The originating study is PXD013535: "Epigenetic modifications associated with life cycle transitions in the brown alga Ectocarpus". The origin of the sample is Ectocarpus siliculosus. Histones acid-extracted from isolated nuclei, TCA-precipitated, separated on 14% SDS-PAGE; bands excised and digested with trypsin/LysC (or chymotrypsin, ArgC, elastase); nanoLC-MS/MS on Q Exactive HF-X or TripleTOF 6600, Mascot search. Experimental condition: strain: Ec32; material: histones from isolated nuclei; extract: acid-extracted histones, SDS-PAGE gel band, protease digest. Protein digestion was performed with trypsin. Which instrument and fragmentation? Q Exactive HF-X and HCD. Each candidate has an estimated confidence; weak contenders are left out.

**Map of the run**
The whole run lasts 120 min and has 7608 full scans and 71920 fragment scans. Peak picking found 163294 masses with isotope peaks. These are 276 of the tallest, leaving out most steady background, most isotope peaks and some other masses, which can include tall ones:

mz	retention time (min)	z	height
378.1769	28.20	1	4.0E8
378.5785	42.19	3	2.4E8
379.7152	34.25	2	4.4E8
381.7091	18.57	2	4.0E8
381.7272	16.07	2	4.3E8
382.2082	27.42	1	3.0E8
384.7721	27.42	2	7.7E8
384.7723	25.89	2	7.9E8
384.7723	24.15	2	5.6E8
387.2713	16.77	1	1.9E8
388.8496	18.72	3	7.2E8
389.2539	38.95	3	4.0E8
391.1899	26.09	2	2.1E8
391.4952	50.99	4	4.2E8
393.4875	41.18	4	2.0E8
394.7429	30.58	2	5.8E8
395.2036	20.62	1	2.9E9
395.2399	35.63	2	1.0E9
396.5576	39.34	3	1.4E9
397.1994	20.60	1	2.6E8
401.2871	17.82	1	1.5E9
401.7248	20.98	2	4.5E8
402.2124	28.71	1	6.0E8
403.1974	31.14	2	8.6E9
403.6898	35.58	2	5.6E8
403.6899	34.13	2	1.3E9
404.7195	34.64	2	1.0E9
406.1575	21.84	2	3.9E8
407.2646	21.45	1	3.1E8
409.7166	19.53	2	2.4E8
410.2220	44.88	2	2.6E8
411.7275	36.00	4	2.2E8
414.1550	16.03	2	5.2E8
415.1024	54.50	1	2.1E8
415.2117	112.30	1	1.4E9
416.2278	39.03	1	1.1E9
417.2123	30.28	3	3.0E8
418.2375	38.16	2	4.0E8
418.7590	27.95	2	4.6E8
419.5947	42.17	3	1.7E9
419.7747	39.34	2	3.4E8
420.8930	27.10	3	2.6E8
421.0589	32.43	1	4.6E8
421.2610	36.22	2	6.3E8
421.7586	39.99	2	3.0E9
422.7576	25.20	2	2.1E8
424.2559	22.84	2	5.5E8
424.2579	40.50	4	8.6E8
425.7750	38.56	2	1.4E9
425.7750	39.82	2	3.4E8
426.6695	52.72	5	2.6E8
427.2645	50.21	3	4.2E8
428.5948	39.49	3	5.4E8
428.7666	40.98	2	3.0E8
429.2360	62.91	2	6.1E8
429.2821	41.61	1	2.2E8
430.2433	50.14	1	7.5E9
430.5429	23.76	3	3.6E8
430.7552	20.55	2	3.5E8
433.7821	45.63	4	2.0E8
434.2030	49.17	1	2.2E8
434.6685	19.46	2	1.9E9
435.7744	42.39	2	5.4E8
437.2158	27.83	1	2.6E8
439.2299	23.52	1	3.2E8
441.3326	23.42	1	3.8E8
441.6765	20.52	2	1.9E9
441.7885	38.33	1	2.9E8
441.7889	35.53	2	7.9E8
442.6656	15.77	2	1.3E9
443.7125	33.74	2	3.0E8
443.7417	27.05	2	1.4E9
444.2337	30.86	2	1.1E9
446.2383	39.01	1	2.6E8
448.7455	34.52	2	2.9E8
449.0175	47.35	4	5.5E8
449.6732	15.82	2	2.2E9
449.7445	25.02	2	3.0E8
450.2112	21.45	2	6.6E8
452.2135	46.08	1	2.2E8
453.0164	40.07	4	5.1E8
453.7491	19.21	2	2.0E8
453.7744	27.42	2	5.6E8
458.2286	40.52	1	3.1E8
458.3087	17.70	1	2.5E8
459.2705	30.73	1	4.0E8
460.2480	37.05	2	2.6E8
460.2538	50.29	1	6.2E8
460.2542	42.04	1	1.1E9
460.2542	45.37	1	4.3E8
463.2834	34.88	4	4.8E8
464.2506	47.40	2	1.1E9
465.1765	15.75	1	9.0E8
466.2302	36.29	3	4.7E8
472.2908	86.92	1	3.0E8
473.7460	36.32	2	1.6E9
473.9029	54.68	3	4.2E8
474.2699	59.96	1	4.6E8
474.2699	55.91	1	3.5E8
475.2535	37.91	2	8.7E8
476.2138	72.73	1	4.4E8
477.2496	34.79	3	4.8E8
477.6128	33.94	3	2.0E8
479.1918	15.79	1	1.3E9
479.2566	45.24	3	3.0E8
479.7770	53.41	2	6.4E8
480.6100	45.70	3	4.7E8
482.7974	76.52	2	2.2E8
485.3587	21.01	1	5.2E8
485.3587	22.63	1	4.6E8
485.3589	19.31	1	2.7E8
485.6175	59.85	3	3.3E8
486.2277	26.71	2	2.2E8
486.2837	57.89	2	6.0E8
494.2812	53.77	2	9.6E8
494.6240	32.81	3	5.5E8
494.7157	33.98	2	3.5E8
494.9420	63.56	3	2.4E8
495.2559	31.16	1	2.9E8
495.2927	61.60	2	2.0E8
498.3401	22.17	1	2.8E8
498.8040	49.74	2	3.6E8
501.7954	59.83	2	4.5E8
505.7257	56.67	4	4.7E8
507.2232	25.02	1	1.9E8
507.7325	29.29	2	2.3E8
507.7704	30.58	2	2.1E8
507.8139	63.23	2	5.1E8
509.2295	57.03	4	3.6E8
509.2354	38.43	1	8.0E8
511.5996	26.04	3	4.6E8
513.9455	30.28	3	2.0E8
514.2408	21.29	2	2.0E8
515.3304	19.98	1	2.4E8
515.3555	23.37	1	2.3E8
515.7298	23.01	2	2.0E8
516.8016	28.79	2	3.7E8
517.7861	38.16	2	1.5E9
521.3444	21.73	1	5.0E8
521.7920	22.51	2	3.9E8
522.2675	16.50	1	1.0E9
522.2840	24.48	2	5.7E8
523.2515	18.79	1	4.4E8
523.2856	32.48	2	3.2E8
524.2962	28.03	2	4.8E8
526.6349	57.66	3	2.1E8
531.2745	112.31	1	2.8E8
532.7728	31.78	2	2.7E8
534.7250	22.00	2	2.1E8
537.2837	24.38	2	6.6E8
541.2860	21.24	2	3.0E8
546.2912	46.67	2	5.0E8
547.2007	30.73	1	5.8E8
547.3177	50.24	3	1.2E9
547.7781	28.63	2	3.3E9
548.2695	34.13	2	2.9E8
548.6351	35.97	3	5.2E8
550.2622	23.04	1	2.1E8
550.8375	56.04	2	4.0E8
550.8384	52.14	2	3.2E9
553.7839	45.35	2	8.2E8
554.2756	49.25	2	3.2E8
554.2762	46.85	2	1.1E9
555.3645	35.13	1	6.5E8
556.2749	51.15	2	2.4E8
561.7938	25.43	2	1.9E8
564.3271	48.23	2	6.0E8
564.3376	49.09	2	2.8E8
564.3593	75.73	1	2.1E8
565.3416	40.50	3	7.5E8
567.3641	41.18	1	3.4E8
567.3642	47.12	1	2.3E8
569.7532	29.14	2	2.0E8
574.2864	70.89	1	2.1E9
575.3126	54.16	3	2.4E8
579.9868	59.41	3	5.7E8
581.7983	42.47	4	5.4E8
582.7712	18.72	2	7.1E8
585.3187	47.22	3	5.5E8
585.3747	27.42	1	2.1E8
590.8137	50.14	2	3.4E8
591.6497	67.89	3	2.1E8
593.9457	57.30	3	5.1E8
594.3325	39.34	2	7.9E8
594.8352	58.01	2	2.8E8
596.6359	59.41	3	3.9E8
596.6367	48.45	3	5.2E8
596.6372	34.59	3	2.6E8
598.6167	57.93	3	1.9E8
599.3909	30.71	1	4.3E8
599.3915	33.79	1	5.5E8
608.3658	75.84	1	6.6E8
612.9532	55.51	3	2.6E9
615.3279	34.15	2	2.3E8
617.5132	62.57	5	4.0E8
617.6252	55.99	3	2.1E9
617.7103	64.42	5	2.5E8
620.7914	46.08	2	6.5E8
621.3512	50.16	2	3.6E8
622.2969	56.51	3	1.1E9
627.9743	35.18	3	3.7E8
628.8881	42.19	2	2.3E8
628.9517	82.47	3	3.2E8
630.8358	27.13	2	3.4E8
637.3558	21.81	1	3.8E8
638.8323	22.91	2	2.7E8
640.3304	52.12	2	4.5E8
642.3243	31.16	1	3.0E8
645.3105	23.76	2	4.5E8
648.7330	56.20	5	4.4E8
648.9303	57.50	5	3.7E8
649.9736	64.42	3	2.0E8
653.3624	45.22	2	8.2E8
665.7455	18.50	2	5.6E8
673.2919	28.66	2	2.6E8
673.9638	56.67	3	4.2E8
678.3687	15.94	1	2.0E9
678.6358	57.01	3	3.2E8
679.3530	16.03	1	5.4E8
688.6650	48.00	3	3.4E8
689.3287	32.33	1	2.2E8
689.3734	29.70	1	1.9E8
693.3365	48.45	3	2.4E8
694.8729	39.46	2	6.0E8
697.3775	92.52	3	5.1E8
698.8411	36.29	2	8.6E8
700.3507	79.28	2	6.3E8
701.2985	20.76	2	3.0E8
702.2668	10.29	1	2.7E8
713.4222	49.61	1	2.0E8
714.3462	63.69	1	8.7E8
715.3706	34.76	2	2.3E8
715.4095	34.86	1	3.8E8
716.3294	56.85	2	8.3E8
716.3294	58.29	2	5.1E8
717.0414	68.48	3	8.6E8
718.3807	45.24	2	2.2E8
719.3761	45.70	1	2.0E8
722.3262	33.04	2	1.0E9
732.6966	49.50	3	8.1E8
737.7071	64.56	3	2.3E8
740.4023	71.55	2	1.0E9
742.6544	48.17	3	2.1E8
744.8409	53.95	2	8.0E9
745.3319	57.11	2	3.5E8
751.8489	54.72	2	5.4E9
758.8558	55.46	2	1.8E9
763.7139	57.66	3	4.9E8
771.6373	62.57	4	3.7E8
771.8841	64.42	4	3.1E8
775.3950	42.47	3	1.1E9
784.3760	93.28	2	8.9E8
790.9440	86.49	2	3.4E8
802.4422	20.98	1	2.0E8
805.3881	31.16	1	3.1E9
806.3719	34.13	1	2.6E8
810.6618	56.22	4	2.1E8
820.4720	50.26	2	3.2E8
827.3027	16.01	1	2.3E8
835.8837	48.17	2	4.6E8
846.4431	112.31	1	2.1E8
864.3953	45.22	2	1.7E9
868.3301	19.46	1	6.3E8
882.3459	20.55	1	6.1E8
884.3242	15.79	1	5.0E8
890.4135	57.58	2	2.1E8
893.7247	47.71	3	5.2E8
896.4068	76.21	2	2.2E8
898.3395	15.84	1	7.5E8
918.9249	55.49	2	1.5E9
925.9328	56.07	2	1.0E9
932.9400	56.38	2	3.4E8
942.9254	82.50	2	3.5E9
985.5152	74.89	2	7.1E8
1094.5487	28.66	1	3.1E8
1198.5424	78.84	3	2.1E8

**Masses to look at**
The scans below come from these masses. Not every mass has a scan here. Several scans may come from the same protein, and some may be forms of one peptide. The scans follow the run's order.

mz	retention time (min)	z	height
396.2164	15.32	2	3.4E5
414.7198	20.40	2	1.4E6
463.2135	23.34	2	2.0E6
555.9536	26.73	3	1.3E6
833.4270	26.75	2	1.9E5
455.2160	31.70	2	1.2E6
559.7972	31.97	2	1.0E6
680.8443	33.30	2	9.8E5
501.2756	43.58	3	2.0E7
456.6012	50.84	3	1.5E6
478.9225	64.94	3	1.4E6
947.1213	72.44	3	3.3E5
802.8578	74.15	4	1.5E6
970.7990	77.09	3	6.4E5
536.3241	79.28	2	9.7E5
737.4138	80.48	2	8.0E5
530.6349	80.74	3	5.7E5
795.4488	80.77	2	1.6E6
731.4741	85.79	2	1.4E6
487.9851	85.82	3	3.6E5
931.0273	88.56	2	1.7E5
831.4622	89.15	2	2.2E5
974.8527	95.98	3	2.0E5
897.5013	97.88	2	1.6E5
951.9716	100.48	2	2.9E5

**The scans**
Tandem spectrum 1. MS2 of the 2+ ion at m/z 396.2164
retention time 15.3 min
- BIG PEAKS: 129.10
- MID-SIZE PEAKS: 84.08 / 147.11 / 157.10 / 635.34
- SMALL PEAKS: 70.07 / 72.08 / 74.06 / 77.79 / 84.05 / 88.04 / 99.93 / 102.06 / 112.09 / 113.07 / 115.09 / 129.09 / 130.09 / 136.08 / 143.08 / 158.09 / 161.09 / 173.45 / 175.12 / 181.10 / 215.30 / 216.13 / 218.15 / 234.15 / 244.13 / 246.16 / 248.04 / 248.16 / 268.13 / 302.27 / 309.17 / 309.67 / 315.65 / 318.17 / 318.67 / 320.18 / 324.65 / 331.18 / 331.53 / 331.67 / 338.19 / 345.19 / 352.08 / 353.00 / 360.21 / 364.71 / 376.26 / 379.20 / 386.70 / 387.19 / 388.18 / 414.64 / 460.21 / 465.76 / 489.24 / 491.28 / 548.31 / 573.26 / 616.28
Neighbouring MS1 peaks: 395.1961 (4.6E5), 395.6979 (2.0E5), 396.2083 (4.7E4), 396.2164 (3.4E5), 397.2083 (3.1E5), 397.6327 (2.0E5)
Labelled peaks: y1 +K = 147.11, y2 +T = 248.16, y3 +K = 376.26, y4 +D = 491.28, y5 +G = 548.31, y6 +S = 635.34, y6++ = 318.17, b2 +GV = 157.10, b3 +S = 244.13, y1-NH3 = 130.09, y6-H2O++ = 309.17, a2 = 129.10, a3 = 216.13, internal SGDK = 388.18, V immonium = 72.08, T immonium = 74.06, K-NH3 immonium = 84.08, D immonium = 88.04
Assignment: GVSGDKTK
Confidence in the match: 0.99
From: proline--tRNA ligase (Esi_0005_0252, D8LNW5)

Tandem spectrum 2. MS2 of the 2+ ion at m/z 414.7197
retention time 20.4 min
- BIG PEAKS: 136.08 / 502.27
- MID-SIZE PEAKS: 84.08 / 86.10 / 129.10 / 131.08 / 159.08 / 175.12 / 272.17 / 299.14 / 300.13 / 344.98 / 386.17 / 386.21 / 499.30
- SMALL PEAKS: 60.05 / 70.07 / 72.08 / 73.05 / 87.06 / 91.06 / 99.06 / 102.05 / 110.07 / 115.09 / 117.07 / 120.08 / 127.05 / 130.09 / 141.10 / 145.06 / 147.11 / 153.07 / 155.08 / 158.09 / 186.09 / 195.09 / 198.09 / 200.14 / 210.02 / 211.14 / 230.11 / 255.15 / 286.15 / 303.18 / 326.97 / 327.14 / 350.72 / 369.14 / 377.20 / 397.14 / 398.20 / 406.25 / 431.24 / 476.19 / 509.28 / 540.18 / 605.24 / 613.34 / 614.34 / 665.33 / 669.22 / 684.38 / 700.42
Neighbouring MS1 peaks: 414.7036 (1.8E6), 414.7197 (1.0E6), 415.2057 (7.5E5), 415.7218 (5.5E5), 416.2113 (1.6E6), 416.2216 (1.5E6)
Labelled peaks: y1 +R = 175.12, y2 +P = 272.17, y3 +N = 386.21, y4 +I = 499.30, y5 +N = 613.34, y6 +A = 684.38, b2 +GS = 145.06, y1-NH3 = 158.09, y2-NH3 = 255.15, y7-H2O++ = 377.20, b2-H2O = 127.05, b3-H2O = 198.09, a2 = 117.07, S immonium = 60.05, P immonium = 70.07, L/I immonium = 86.10, N immonium = 87.06
Assignment: GSANINPR
Confidence in the match: 0.95
From: Polymer-forming cytoskeletal protein (Esi_0172_0013, D7FMX5)

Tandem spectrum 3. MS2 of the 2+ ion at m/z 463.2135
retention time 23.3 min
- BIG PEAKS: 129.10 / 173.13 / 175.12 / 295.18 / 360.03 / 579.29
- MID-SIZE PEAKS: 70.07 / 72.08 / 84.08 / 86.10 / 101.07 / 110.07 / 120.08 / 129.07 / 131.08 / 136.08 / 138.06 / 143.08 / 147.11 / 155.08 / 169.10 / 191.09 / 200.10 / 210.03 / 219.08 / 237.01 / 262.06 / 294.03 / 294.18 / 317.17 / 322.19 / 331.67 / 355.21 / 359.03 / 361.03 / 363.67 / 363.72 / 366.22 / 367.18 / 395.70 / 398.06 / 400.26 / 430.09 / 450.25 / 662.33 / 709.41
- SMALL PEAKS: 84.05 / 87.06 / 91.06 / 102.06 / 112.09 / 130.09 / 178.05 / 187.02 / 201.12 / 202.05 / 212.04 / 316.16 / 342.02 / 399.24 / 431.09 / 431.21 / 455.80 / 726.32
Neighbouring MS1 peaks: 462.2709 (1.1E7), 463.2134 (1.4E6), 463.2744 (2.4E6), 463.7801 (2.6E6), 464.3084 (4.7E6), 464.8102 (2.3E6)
Labelled peaks: y1 +R = 175.12, y2 +F = 322.19, y3 +Q = 450.25, y4 +E = 579.29, y5 +M[Oxidation] = 726.32, y5++ = 363.67, b2 +AG = 129.07, b3 +A = 200.10, y5-CH4SO = 662.33, y5-CH4SO++ = 331.67, a2 = 101.07, precursor-CH4SO++ = 431.21, E-H2O immonium = 84.05, E immonium = 102.06, R-NH3 immonium = 112.09, F immonium = 120.08
Assignment: AGAM[Oxidation]EQFR
Confidence in the match: 0.99
From: White-brown-complex ABC transporter family (Partial) (Esi_0030_0093, D8LKI7)

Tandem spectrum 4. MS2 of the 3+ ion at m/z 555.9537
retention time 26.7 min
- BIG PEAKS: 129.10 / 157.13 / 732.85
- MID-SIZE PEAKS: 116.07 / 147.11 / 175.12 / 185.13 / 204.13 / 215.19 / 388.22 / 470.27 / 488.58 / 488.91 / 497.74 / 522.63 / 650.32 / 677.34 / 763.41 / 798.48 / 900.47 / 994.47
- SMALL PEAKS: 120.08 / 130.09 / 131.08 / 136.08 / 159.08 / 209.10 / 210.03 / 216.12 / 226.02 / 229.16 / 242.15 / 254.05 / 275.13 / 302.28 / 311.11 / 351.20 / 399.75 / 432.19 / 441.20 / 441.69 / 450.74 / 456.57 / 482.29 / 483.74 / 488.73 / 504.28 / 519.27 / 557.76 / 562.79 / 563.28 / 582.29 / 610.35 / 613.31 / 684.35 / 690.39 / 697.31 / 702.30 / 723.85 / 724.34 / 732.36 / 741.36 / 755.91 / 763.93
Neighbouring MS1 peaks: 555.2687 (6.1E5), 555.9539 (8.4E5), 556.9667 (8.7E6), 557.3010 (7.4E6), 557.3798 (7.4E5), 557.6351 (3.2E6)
Labelled peaks: y1 +K = 147.11, y2 +G = 204.13, y3 +F = 351.20, y6 +GQN = 650.32, y7 +L = 763.41, y8 +H = 900.47, y8++ = 450.74, y9++ +H = 519.27, y10++ +S = 562.79, y11++ +T = 613.31, y13++ +GA = 677.34, y14++ +Q = 741.36, b2 +AI = 185.13, y1-H2O = 129.10, y1-NH3 = 130.09, y14-H2O++ = 732.36, y14-NH3++ = 732.85, a2 = 157.13, F immonium = 120.08
Assignment: AIQGATSHHLGQNFGK
Confidence in the match: 0.99
From: proline--tRNA ligase (Esi_0005_0252, D8LNW5)

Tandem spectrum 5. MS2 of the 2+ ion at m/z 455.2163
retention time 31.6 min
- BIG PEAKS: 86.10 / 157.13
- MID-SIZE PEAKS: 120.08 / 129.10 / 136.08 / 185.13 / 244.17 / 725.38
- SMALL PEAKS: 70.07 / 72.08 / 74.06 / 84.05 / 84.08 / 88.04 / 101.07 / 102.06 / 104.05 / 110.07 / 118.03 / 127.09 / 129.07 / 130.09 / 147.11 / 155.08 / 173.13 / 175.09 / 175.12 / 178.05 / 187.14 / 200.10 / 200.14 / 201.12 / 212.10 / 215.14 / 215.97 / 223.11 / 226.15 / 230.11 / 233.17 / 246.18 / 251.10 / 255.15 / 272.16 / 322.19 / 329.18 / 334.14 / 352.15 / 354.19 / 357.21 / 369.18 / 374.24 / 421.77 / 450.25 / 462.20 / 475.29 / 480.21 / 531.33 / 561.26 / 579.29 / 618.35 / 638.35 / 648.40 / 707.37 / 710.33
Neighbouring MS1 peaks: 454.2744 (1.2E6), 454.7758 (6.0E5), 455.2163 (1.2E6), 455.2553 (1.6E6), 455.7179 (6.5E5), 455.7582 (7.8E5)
Against scan 3, this peptide measures about 15.99 Da lighter. Recurring here: that scan's b2, b3, y1, y2, y3 and y4. Moved by the same mass: that scan's y5 to 710.33.
Labelled peaks: y1 +R = 175.12, y2 +F = 322.19, y3 +Q = 450.25, y4 +E = 579.29, y5 +M = 710.33, b2 +AG = 129.07, b3 +A = 200.10, a2 = 101.07, E-H2O immonium = 84.05, E immonium = 102.06, M immonium = 104.05, F immonium = 120.08
Assignment: AGAMEQFR
Confidence in the match: 0.90
From: White-brown-complex ABC transporter family (Partial) (Esi_0030_0093, D8LKI7)

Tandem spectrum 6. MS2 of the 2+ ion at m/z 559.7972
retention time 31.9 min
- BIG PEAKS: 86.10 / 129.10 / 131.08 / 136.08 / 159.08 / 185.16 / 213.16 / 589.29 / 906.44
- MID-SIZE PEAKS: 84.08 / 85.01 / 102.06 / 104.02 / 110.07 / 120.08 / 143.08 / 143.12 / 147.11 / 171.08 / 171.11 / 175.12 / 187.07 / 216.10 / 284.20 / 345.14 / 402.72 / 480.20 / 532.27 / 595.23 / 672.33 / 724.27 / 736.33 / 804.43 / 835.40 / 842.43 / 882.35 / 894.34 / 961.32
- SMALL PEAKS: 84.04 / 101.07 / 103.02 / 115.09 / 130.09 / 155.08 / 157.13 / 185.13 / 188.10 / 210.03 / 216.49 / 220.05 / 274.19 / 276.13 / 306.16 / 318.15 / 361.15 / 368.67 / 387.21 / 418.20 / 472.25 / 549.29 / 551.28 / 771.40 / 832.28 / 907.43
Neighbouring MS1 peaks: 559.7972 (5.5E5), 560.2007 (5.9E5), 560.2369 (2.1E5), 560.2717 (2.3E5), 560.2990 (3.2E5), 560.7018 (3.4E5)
Labelled peaks: y1 +K = 147.11, y6 = 532.27, y7 +G = 589.29, y8 +M[Oxidation] = 736.33, y8++ = 368.67, y9 +V = 835.40, y9++ = 418.20, y10 +A = 906.44, b2 +VL = 213.16, b3 +A = 284.20, y1-H2O = 129.10, y1-NH3 = 130.09, y8-CH4SO = 672.33, y9-CH4SO = 771.40, y10-CH4SO = 842.43, a2 = 185.16, precursor-NH3++ = 551.28, internal AVM[Oxidation] = 318.15, K-NH3 immonium = 84.08, L/I immonium = 86.10
Assignment: VLAVM[Oxidation]GPSGSGK
Confidence in the match: 0.99
From: White-brown-complex ABC transporter family (Partial) (Esi_0030_0093, D8LKI7)

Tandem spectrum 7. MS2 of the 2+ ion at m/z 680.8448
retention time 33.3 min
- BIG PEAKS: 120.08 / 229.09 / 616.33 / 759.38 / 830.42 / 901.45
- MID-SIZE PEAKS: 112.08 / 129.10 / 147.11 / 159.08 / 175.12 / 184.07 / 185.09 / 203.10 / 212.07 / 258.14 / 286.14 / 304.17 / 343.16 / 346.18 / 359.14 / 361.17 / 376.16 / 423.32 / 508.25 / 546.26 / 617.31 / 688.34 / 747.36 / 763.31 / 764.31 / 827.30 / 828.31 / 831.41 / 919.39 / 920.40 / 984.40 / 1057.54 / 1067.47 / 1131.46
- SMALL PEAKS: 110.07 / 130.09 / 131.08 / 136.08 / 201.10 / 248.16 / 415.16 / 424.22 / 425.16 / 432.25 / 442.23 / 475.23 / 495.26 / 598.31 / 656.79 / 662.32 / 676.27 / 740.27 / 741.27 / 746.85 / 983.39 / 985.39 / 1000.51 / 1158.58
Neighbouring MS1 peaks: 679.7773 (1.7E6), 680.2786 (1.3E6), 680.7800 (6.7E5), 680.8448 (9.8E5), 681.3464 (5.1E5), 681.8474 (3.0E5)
Labelled peaks: y1 +R = 175.12, y4 +GGG = 346.18, y5 +E = 475.23, y6 +A = 546.26, y8 +AA = 688.34, y9 +A = 759.38, y10 +A = 830.42, y11 +A = 901.45, y12 +V = 1000.51, y13 +G = 1057.54, y14 +T = 1158.58, b2 +TT = 203.10, b4 +TG = 361.17, b2-H2O = 185.09, b3-H2O = 286.14, b4-H2O = 343.16, b5-H2O = 442.23, internal TGV = 258.14
Assignment: TTTGVAAAAAAEGGGR
Confidence in the match: 0.99
From: Ribosomal protein S23 mitochondrial conserved domain-containing protein (Esi_0011_0007, D8LCI9)

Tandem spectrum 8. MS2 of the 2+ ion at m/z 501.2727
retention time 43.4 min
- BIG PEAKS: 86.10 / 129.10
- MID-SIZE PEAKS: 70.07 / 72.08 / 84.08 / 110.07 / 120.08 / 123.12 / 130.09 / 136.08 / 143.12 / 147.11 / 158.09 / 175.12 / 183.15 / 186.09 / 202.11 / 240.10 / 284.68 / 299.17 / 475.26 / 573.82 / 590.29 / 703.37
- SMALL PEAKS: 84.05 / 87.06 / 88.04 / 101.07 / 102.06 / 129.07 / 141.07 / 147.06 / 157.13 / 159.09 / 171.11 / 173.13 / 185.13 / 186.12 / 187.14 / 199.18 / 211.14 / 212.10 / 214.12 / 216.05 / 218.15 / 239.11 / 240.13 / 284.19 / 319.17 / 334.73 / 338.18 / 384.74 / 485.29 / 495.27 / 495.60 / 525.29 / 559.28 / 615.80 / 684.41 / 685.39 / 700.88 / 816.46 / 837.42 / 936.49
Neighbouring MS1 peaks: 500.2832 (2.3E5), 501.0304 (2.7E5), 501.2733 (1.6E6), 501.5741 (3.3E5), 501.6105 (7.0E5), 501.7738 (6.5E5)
Labelled peaks: y1 +R = 175.12, y3 +SG = 319.17, y5 +GV = 475.26, y6 +D = 590.29, y7 +L = 703.37, y8 +I = 816.46, b2 +NA = 186.09, b3 +I = 299.17, a1 = 87.06, a2 = 158.09, V immonium = 72.08, L/I immonium = 86.10, D immonium = 88.04
Assignment: NAILDGVSGR
Confidence in the match: 0.99
From: White-brown-complex ABC transporter family (Partial) (Esi_0030_0093, D8LKI7)

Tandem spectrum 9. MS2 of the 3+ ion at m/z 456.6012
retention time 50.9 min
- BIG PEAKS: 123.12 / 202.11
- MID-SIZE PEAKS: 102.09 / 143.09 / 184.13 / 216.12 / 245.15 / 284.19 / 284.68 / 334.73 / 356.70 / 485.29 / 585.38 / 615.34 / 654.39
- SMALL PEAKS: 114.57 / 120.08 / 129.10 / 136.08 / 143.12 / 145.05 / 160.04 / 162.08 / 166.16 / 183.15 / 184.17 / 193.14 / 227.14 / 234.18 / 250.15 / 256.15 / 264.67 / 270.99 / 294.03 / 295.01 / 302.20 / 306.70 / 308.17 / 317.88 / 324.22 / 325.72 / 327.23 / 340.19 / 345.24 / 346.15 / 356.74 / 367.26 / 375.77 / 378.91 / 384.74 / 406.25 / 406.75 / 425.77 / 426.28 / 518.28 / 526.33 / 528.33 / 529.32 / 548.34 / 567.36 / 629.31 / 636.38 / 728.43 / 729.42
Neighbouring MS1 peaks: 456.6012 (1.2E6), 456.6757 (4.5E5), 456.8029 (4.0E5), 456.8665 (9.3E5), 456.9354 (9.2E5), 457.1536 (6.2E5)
Labelled peaks: y4 = 518.28, y5 +P = 615.34, y5++ = 308.17, b5 = 567.36, b5++ = 284.19, b6 +S = 654.39, y1-H2O = 129.10, b6-H2O = 636.38
Assignment: LRLPSSVPLEEK
Confidence in the match: 0.90
From: White-brown-complex ABC transporter family (Partial) (Esi_0030_0093, D8LKI7)

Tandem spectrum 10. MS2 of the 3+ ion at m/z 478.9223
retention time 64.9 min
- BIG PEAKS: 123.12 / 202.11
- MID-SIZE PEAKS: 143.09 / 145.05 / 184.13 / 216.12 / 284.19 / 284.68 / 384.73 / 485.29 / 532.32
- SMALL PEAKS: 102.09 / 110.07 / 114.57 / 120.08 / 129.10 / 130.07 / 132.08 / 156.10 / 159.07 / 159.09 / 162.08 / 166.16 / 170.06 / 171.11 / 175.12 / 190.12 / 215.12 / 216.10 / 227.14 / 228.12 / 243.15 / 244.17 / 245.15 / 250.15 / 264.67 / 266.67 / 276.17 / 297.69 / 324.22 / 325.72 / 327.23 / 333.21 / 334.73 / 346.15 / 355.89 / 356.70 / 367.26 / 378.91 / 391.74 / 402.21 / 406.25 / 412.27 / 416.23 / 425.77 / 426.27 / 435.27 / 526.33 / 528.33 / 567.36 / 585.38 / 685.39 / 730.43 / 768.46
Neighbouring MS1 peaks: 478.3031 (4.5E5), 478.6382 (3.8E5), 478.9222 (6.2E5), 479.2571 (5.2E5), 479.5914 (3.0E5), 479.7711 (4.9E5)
Labelled peaks: y1 +R = 175.12, y3 +FL = 435.27, y4 +P = 532.32, y4++ = 266.67, y6 +PT = 730.43, F immonium = 120.08, W immonium = 159.09
Assignment: WEFKNPTPFLR
Confidence in the match: 0.90
From: proline--tRNA ligase (Esi_0005_0252, D8LNW5)

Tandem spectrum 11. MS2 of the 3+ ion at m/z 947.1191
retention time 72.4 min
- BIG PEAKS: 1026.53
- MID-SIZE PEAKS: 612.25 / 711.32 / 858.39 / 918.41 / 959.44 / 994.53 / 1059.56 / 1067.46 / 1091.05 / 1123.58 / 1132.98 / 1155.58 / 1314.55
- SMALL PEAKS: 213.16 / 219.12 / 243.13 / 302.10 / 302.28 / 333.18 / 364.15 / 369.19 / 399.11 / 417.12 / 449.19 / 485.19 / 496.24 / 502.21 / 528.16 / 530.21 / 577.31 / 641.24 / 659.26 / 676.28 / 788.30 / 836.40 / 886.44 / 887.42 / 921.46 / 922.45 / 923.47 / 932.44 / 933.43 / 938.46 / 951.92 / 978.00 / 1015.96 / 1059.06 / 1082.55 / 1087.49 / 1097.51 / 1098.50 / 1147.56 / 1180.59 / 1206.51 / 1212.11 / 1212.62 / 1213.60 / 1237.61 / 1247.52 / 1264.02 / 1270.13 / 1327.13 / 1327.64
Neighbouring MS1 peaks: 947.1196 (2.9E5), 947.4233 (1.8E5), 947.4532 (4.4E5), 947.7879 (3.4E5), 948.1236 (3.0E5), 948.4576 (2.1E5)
Labelled peaks: y5 = 577.31, y7 +M[Oxidation]Y = 887.42, y14++ = 836.40, y16++ +AV = 921.46, y17++ +I = 978.00, y18++ +P = 1026.53, y19++ +E = 1091.05, y20++ +E = 1155.58, y21++ +L = 1212.11, y23++ +DD = 1327.13, b3 +GED = 302.10, b4 +D = 417.12, b5 +L = 530.21, b6 +E = 659.26, b7 +E = 788.30, y18-CH4SO++ = 994.53, y19-CH4SO++ = 1059.06, y19-NH3++ = 1082.55, y20-CH4SO++ = 1123.58, b4-H2O = 399.11, b6-H2O = 641.24, a5 = 502.21, y19-CH4SO++ 13C = 1059.56, y23++ 13C = 1327.64
Assignment: GEDDLEEPIAVRPTSETIM[Oxidation]YPAFSR
Confidence in the match: 0.90
From: proline--tRNA ligase (Esi_0005_0252, D8LNW5)

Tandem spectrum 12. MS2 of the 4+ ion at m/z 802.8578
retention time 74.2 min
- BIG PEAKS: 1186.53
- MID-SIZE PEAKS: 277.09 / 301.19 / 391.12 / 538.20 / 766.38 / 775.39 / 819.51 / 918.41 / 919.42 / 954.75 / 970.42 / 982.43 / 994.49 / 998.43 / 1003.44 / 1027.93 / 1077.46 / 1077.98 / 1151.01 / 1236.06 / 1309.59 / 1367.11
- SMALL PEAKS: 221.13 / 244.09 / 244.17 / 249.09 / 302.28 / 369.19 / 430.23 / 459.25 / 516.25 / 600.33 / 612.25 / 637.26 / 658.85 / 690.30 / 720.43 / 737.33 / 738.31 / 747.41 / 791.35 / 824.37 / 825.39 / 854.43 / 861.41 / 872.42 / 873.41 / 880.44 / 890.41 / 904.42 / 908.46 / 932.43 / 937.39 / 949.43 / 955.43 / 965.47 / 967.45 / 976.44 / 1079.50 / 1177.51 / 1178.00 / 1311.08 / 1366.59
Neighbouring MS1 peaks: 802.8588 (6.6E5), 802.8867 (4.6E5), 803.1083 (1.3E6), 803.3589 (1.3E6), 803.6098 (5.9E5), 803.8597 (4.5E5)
Labelled peaks: nothing assigned
Assignment: no confident match

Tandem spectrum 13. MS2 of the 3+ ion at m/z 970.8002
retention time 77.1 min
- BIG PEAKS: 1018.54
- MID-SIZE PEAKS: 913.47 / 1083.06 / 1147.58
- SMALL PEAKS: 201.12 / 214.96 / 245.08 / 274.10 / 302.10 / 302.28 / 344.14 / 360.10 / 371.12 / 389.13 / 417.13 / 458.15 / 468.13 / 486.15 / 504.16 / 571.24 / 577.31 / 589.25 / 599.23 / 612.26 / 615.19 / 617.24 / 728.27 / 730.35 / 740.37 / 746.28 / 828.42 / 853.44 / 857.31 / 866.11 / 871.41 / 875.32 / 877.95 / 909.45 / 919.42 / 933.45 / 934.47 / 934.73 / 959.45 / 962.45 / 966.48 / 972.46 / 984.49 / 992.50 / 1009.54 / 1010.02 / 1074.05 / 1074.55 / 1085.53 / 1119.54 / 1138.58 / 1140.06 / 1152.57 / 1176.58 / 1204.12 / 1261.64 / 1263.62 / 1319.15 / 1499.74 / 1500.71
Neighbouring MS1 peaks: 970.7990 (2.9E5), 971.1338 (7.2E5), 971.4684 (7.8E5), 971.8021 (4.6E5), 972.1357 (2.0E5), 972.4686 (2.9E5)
Labelled peaks: y5 = 577.31, y6 +Y = 740.37, y7 +M = 871.41, y8 +I = 984.49, y13 = 1499.74, y14++ +R = 828.42, y15++ +V = 877.95, y16++ +A = 913.47, y18++ +PI = 1018.54, y19++ +E = 1083.06, y20++ +E = 1147.58, y21++ +L = 1204.12, y22++ +D = 1261.64, y23++ +D = 1319.15, b3 +SGE = 274.10, b4 +D = 389.13, b5 +D = 504.16, b6 +L = 617.24, b7 +E = 746.28, b8 +E = 875.32, y8-H2O = 966.48, y18-H2O++ = 1009.54, y18-NH3++ = 1010.02, y19-H2O++ = 1074.05, y19-NH3++ = 1074.55, y20-H2O++ = 1138.58, b4-H2O = 371.12, b5-H2O = 486.15, b6-H2O = 599.23, b7-H2O = 728.27, b8-H2O = 857.31, a6 = 589.25, internal ED = 245.08, internal GED = 302.10, internal DDL = 344.14, internal EDD = 360.10, internal GEDD = 417.13
Assignment: SGEDDLEEPIAVRPTSETIMYPAFSR
Confidence in the match: 0.99
From: proline--tRNA ligase (Esi_0005_0252, D8LNW5)

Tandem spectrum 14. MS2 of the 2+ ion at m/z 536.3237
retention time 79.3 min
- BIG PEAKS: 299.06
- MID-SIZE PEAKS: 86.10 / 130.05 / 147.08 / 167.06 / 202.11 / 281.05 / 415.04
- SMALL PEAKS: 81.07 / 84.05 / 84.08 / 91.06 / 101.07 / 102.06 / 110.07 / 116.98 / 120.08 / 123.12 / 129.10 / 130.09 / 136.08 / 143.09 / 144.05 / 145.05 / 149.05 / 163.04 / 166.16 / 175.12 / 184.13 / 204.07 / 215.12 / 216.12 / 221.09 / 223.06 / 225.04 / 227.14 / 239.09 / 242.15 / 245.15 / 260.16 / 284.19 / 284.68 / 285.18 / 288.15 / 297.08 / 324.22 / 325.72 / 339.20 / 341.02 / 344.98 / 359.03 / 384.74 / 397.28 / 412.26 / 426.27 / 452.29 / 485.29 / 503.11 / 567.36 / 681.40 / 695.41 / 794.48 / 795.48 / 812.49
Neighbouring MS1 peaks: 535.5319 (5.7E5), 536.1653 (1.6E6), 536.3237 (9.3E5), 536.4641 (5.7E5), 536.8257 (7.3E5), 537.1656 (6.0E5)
Labelled peaks: y1 +Q = 147.08, y2 +I = 260.16, b4 = 397.28, b8 = 812.49, y1-NH3 = 130.05, y2-H2O = 242.15, b7-H2O = 695.41, b8-H2O = 794.48, internal TSV = 288.15, internal GLLQ = 412.26, Q-NH3 immonium = 84.05, L/I immonium = 86.10, Q immonium = 101.07
Assignment: IGLLQTSVIQ
Confidence in the match: 0.80
From: White-brown-complex ABC transporter family (Partial) (Esi_0030_0093, D8LKI7), if the peptide is right

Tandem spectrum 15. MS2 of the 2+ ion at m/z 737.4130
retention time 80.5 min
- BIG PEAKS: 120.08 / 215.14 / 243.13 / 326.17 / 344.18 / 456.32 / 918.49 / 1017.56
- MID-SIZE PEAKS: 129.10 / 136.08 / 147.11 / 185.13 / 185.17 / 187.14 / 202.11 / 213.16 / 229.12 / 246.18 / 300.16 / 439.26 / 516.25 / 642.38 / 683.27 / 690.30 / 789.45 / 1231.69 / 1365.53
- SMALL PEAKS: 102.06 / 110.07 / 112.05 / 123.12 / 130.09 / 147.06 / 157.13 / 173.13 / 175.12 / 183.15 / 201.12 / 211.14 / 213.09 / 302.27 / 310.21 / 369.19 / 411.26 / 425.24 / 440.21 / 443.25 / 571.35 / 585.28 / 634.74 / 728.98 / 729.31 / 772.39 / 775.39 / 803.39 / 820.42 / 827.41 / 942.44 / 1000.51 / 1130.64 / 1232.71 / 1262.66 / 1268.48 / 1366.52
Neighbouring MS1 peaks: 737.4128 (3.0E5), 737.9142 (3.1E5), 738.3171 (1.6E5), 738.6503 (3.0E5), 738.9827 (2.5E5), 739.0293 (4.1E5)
Labelled peaks: y1 +K = 147.11, y2 +V = 246.18, y4 +PI = 456.32, y5 +D = 571.35, y6 +A = 642.38, y7 +F = 789.45, y8 +E = 918.49, y9 +V = 1017.56, y10 +I = 1130.64, y11 +T = 1231.69, b2 +LE = 243.13, b3 +T = 344.18, y1-H2O = 129.10, y1-NH3 = 130.09, b3-H2O = 326.17, b4-H2O = 439.26, b9-H2O = 1000.51, a2 = 215.14, internal PI-CO = 183.15, internal IV-CO = 185.17, internal VE-CO = 201.12, internal PI = 211.14, internal DP = 213.09, internal IV = 213.16, internal VE = 229.12, internal PIV = 310.21, internal DPIV = 425.24, internal ETIV = 443.25, E immonium = 102.06, F immonium = 120.08
Assignment: LETIVEFADPIVK
Confidence in the match: 0.99
From: proline--tRNA ligase (Esi_0005_0252, D8LNW5)

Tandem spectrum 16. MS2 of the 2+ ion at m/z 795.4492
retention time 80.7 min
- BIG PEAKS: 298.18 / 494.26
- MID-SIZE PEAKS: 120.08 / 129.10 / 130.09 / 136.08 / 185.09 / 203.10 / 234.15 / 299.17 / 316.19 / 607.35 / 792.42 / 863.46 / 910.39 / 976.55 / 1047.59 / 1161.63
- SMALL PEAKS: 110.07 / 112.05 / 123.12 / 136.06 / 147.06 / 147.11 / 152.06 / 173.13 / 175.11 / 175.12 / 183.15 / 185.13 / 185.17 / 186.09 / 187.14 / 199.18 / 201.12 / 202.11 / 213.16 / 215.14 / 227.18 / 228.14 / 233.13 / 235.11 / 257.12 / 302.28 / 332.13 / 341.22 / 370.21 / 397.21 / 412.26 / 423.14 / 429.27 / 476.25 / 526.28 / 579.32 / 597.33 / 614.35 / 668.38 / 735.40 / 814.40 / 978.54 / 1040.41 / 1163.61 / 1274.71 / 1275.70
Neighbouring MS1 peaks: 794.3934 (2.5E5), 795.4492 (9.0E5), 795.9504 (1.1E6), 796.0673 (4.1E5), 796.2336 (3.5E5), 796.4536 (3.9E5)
Labelled peaks: y1 +K = 147.11, y2 +S = 234.15, y3 +Y = 397.21, y4 +P = 494.26, y5 +L = 607.35, y6 +Q = 735.40, y7 +G = 792.42, y8 +A = 863.46, y9 +L = 976.55, y10 +A = 1047.59, y11 +N = 1161.63, y12 +L = 1274.71, b2 +TT = 203.10, b3 +L = 316.19, b4 +L = 429.27, b6 +NA = 614.35, y1-H2O = 129.10, y1-NH3 = 130.09, y4-H2O = 476.25, b2-H2O = 185.09, b3-H2O = 298.18, b6-NH3 = 597.33, a2 = 175.11, internal AL = 185.13, internal NA = 186.09, internal TL-CO = 187.14, internal LL-CO = 199.18, internal TL = 215.14, internal LL = 227.18, internal LN = 228.14, internal AGQ = 257.12, internal LNA = 299.17, internal LLN = 341.22, internal LLNA = 412.26, Y immonium = 136.08
Assignment: TTLLNALAGQLPYSK
Confidence in the match: 0.99
From: White-brown-complex ABC transporter family (Partial) (Esi_0030_0093, D8LKI7)

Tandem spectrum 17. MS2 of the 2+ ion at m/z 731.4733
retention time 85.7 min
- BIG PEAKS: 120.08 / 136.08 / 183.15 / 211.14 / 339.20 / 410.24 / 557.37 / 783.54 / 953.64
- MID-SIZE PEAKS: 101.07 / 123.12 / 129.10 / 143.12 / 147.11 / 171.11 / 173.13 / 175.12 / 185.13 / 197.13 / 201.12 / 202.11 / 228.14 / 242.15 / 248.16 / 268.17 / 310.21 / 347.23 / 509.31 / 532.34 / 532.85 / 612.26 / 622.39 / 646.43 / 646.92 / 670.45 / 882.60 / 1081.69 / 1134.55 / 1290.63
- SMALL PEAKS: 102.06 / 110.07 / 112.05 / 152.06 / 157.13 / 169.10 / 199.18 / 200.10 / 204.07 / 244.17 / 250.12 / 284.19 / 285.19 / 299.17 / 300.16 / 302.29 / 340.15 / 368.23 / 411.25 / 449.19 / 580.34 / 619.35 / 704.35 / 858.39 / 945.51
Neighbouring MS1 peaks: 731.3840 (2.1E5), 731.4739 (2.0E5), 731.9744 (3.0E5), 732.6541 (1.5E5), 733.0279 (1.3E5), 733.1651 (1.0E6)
Labelled peaks: y1 +K = 147.11, y2 +T = 248.16, y3 +V = 347.23, y5 +PI = 557.37, y6 +I = 670.45, y7 +I = 783.54, y8 +V = 882.60, y9 +A = 953.64, y10 +Q = 1081.69, y12++ +PL = 646.43, b2 +VA = 171.11, b3 +P = 268.17, b5 +LQ = 509.31, b6 +A = 580.34, y1-H2O = 129.10, y10-H2O++ = 532.34, y10-NH3++ = 532.85, a2 = 143.12, internal QAV = 299.17, internal PIV = 310.21, internal PLQ = 339.20, internal APLQ = 410.24, Q immonium = 101.07
Assignment: VAPLQAVIIPIVTK
Confidence in the match: 0.99
From: proline--tRNA ligase (Esi_0005_0252, D8LNW5)

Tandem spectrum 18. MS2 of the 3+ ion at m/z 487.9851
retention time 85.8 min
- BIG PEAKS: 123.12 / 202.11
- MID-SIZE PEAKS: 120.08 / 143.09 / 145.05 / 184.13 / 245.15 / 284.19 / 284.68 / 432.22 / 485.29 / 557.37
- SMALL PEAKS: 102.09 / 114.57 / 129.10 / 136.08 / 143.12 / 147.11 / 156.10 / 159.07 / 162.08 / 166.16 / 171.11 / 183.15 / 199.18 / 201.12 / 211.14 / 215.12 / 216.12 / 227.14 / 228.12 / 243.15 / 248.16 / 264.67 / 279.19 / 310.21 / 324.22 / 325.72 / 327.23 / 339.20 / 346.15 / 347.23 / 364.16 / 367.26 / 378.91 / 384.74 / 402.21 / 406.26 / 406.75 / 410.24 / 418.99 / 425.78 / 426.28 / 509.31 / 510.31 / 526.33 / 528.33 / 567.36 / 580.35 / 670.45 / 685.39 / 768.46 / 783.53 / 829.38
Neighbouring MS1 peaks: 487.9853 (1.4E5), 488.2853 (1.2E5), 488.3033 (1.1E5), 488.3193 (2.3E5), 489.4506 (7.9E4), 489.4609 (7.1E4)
The same neutral mass as scan 17, at another charge and at about the same time. The peaks in common include that scan's b5, b6, y1, y2, y3, y5, y6 and y7.
Labelled peaks: y1 +K = 147.11, y2 +T = 248.16, y3 +V = 347.23, y5 +PI = 557.37, y5++ = 279.19, y6 +I = 670.45, y7 +I = 783.53, b2 +VA = 171.11, b5 +PLQ = 509.31, b6 +A = 580.35, y1-H2O = 129.10, a2 = 143.12
Assignment: VAPLQAVIIPIVTK
Confidence in the match: 0.90
From: proline--tRNA ligase (Esi_0005_0252, D8LNW5)

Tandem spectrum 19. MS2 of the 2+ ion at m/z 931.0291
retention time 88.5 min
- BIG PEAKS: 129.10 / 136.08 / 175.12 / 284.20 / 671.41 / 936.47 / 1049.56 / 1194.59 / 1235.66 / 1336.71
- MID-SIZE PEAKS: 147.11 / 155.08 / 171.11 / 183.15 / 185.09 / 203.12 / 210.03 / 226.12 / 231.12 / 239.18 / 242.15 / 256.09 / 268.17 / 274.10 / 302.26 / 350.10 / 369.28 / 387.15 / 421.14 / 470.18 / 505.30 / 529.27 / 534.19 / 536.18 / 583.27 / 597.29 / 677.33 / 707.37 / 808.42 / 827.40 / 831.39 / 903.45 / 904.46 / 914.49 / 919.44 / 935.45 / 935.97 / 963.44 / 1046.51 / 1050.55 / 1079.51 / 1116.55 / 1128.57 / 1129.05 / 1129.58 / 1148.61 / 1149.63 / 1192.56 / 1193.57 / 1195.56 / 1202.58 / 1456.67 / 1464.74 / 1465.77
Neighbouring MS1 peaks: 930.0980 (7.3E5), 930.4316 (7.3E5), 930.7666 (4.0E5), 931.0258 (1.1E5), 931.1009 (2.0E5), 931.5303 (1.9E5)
Labelled peaks: y1 +K = 147.11, y5 = 505.30, y7 +AM = 707.37, y8 +T = 808.42, y9 +Q = 936.47, y10 +I = 1049.56, y12 +SV = 1235.66, y13 +T = 1336.71, b2 +IG = 171.11, b3 +L = 284.20, y1-H2O = 129.10
Assignment: IGLLQTSVIQTAMSTVAK
Confidence in the match: 0.99
From: White-brown-complex ABC transporter family (Partial) (Esi_0030_0093, D8LKI7)

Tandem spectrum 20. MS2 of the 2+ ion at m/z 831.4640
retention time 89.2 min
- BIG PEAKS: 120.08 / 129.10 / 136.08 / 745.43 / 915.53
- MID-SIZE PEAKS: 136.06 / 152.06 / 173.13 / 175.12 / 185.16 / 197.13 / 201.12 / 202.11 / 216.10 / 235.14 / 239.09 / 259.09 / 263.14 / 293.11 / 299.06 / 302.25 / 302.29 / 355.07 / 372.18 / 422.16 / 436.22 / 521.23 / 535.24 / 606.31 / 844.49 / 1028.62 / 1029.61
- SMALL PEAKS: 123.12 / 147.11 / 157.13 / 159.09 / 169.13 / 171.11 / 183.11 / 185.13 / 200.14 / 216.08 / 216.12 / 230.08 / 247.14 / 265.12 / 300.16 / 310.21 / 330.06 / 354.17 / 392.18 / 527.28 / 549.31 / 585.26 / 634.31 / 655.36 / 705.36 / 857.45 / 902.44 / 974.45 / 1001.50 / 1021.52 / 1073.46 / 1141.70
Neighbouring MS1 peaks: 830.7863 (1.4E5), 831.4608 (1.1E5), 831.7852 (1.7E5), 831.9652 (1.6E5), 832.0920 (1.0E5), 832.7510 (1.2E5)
Labelled peaks: y1 +K = 147.11, y4 +MGT = 436.22, y5 +I = 549.31, y7 +PV = 745.43, y8 +V = 844.49, y9 +A = 915.53, y10 +L = 1028.62, y11 +L = 1141.70, b2 +VY = 263.14, b3 +E = 392.18, b4 +E = 521.23, b5 +L = 634.31, y1-H2O = 129.10, a2 = 235.14, a5 = 606.31, internal PVI = 310.21, internal EEL-H2O = 354.17, internal EEL = 372.18, internal YEE = 422.16, internal YEEL = 535.24, Y immonium = 136.08
Assignment: VYEELLAVPVIMGTK
Confidence in the match: 0.99
From: proline--tRNA ligase (Esi_0005_0252, D8LNW5)

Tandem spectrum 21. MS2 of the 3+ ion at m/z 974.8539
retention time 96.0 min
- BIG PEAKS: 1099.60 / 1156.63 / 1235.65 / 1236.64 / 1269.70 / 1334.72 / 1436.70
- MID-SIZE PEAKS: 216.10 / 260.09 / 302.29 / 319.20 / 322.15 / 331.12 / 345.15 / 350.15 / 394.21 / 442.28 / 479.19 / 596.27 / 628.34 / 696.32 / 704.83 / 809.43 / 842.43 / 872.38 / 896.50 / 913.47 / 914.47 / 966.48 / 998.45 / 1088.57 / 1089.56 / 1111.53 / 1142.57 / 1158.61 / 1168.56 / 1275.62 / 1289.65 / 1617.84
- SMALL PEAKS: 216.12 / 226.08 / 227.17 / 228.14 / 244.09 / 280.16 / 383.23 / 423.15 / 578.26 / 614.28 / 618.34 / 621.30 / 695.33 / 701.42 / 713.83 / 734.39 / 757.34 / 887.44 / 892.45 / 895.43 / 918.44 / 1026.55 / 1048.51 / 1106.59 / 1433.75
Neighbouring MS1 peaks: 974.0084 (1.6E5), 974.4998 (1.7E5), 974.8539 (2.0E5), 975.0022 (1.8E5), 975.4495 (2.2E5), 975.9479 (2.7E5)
Labelled peaks: y6 = 701.42, y10 = 1099.60, y11 +G = 1156.63, y12 +I = 1269.70, b9 = 998.45, b10 +I = 1111.53, b11 +G = 1168.56, b14++ +NGS = 713.83, b14-H2O++ = 704.83
Assignment: IDGHFEGELIGNGSLIIGPTAEVISNLR selected as M+1
Confidence in the match: 0.90
From: Polymer-forming cytoskeletal protein (Esi_0172_0013, D7FMX5)

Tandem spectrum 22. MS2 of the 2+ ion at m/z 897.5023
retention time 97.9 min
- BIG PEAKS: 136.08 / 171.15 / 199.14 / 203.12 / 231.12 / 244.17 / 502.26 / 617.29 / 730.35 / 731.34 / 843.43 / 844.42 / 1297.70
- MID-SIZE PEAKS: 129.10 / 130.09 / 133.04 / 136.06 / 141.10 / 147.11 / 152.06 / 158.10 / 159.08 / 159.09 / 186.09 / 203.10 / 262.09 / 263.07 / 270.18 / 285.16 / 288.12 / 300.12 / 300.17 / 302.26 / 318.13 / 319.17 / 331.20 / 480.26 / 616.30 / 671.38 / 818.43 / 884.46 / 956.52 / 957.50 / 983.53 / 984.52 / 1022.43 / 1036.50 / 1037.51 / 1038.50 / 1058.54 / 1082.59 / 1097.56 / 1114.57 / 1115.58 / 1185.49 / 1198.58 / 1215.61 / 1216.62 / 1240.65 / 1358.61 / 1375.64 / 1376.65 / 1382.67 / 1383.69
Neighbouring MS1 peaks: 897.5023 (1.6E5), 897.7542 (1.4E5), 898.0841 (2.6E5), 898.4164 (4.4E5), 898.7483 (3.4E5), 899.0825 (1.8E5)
Labelled peaks: y1 +K = 147.11, y3 +FW = 480.26, y7 = 884.46, y8 +V = 983.53, y9 +V = 1082.59, y12 +GSA = 1297.70, b2 +VV = 199.14, b3 +A = 270.18, y1-H2O = 129.10, y1-NH3 = 130.09, a2 = 171.15, internal VAN = 285.16, W immonium = 159.09
Assignment: VVANLGSAVVFGSIFWK
Confidence in the match: 0.99
From: White-brown-complex ABC transporter family (Partial) (Esi_0030_0093, D8LKI7)
Probable co-eluting peptide: MVFTSSADGGSYIC[Carbamidomethyl]TGTLLNNGNSPK/3 at m/z 897.75, with b2 = 231.12, y2 = 244.17, y3 = 331.20, y5 = 502.26, y6 = 616.30, y7 = 730.35, y8 = 843.43, y9 = 956.52

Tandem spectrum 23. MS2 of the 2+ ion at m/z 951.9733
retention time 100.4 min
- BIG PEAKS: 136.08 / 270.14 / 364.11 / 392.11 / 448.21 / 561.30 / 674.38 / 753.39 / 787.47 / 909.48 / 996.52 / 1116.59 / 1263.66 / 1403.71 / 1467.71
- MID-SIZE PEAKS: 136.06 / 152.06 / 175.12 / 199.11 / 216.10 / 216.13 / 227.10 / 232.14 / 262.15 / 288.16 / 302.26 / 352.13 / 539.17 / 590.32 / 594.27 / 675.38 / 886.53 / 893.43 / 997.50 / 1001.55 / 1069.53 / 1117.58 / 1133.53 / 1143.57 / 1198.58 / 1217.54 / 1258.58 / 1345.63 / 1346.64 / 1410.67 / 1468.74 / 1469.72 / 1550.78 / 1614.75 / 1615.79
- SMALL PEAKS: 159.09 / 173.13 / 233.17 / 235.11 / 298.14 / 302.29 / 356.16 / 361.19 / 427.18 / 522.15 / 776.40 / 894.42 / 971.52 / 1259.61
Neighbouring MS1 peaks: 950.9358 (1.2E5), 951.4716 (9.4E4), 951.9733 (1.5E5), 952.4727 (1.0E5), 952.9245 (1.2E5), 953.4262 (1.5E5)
Labelled peaks: y1 +R = 175.12, y2 +G = 232.14, y3 +E = 361.19, y4 +S = 448.21, y5 +L = 561.30, y6 +L = 674.38, y7 +L = 787.47, y8 +V = 886.53, y9 +D = 1001.55, y10 +D = 1116.59, y11 +F = 1263.66, y13 +GM[Oxidation] = 1467.71, b3 +SSI = 288.16, y13-CH4SO = 1403.71, y14-CH4SO = 1550.78, b3-H2O = 270.14, internal FGM[Oxidation] = 352.13
Assignment: SSIFGM[Oxidation]FDDVLLLSEGR selected as M+1
Confidence in the match: 0.99
From: White-brown-complex ABC transporter family (Partial) (Esi_0030_0093, D8LKI7)

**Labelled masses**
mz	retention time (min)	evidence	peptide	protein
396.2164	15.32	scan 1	GVSGDKTK	proline--tRNA ligase (D8LNW5)
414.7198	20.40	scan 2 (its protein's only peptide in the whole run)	GSANINPR	Polymer-forming cytoskeletal protein (D7FMX5) (rests on one peptide)
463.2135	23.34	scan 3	AGAM[Oxidation]EQFR	White-brown-complex ABC transporter family (Partial) (D8LKI7)
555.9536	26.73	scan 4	AIQGATSHHLGQNFGK	proline--tRNA ligase (D8LNW5)
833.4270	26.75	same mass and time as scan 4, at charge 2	AIQGATSHHLGQNFGK	proline--tRNA ligase (D8LNW5)
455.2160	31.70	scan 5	AGAMEQFR	White-brown-complex ABC transporter family (Partial) (D8LKI7)
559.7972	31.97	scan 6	VLAVM[Oxidation]GPSGSGK	White-brown-complex ABC transporter family (Partial) (D8LKI7)
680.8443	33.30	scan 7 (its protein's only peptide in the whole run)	TTTGVAAAAAAEGGGR	Ribosomal protein S23 mitochondrial conserved domain-containing protein (D8LCI9) (rests on one peptide)
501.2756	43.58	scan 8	NAILDGVSGR	White-brown-complex ABC transporter family (Partial) (D8LKI7)
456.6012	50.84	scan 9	LRLPSSVPLEEK	White-brown-complex ABC transporter family (Partial) (D8LKI7)
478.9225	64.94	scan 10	WEFKNPTPFLR	proline--tRNA ligase (D8LNW5)
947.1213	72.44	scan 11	GEDDLEEPIAVRPTSETIM[Oxidation]YPAFSR	proline--tRNA ligase (D8LNW5)
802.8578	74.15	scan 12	unlabelled	-
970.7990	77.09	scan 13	SGEDDLEEPIAVRPTSETIMYPAFSR	proline--tRNA ligase (D8LNW5)
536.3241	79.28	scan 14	IGLLQTSVIQ (uncertain)	White-brown-complex ABC transporter family (Partial) (D8LKI7), if the peptide is right
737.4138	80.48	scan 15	LETIVEFADPIVK	proline--tRNA ligase (D8LNW5)
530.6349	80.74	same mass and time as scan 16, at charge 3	TTLLNALAGQLPYSK	White-brown-complex ABC transporter family (Partial) (D8LKI7)
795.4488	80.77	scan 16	TTLLNALAGQLPYSK	White-brown-complex ABC transporter family (Partial) (D8LKI7)
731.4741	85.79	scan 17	VAPLQAVIIPIVTK	proline--tRNA ligase (D8LNW5)
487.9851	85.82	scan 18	VAPLQAVIIPIVTK	proline--tRNA ligase (D8LNW5)
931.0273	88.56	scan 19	IGLLQTSVIQTAMSTVAK	White-brown-complex ABC transporter family (Partial) (D8LKI7)
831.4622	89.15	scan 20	VYEELLAVPVIMGTK	proline--tRNA ligase (D8LNW5)
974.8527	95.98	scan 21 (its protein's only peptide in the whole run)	IDGHFEGELIGNGSLIIGPTAEVISNLR selected as M+1	Polymer-forming cytoskeletal protein (D7FMX5) (rests on one peptide)
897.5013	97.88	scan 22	VVANLGSAVVFGSIFWK	White-brown-complex ABC transporter family (Partial) (D8LKI7)
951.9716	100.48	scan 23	SSIFGM[Oxidation]FDDVLLLSEGR selected as M+1	White-brown-complex ABC transporter family (Partial) (D8LKI7)

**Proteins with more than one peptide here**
- Scans 1, 4, 10, 11, 13, 15, 17, 18 and 20: 8 peptides of proline--tRNA ligase (Esi_0005_0252, D8LNW5). These scans cover residues 224-231, 502-527, 548-558, 591-605, 630-645, 692-705 and 709-721 of its 906 residues.
- Scans 2 and 21: 2 peptides of Polymer-forming cytoskeletal protein (Esi_0172_0013, D7FMX5). These scans cover residues 101-128 and 175-182 of its 328 residues.
- Scans 3, 5, 6, 8, 9, 16, 19, 22 and 23: 8 peptides of White-brown-complex ABC transporter family (Partial) (Esi_0030_0093, D8LKI7). These scans cover residues 43-52, 58-84, 130-141, 231-247, 434-441, 462-478 and 490-507 of its 665 residues. Scan 14 may belong here too.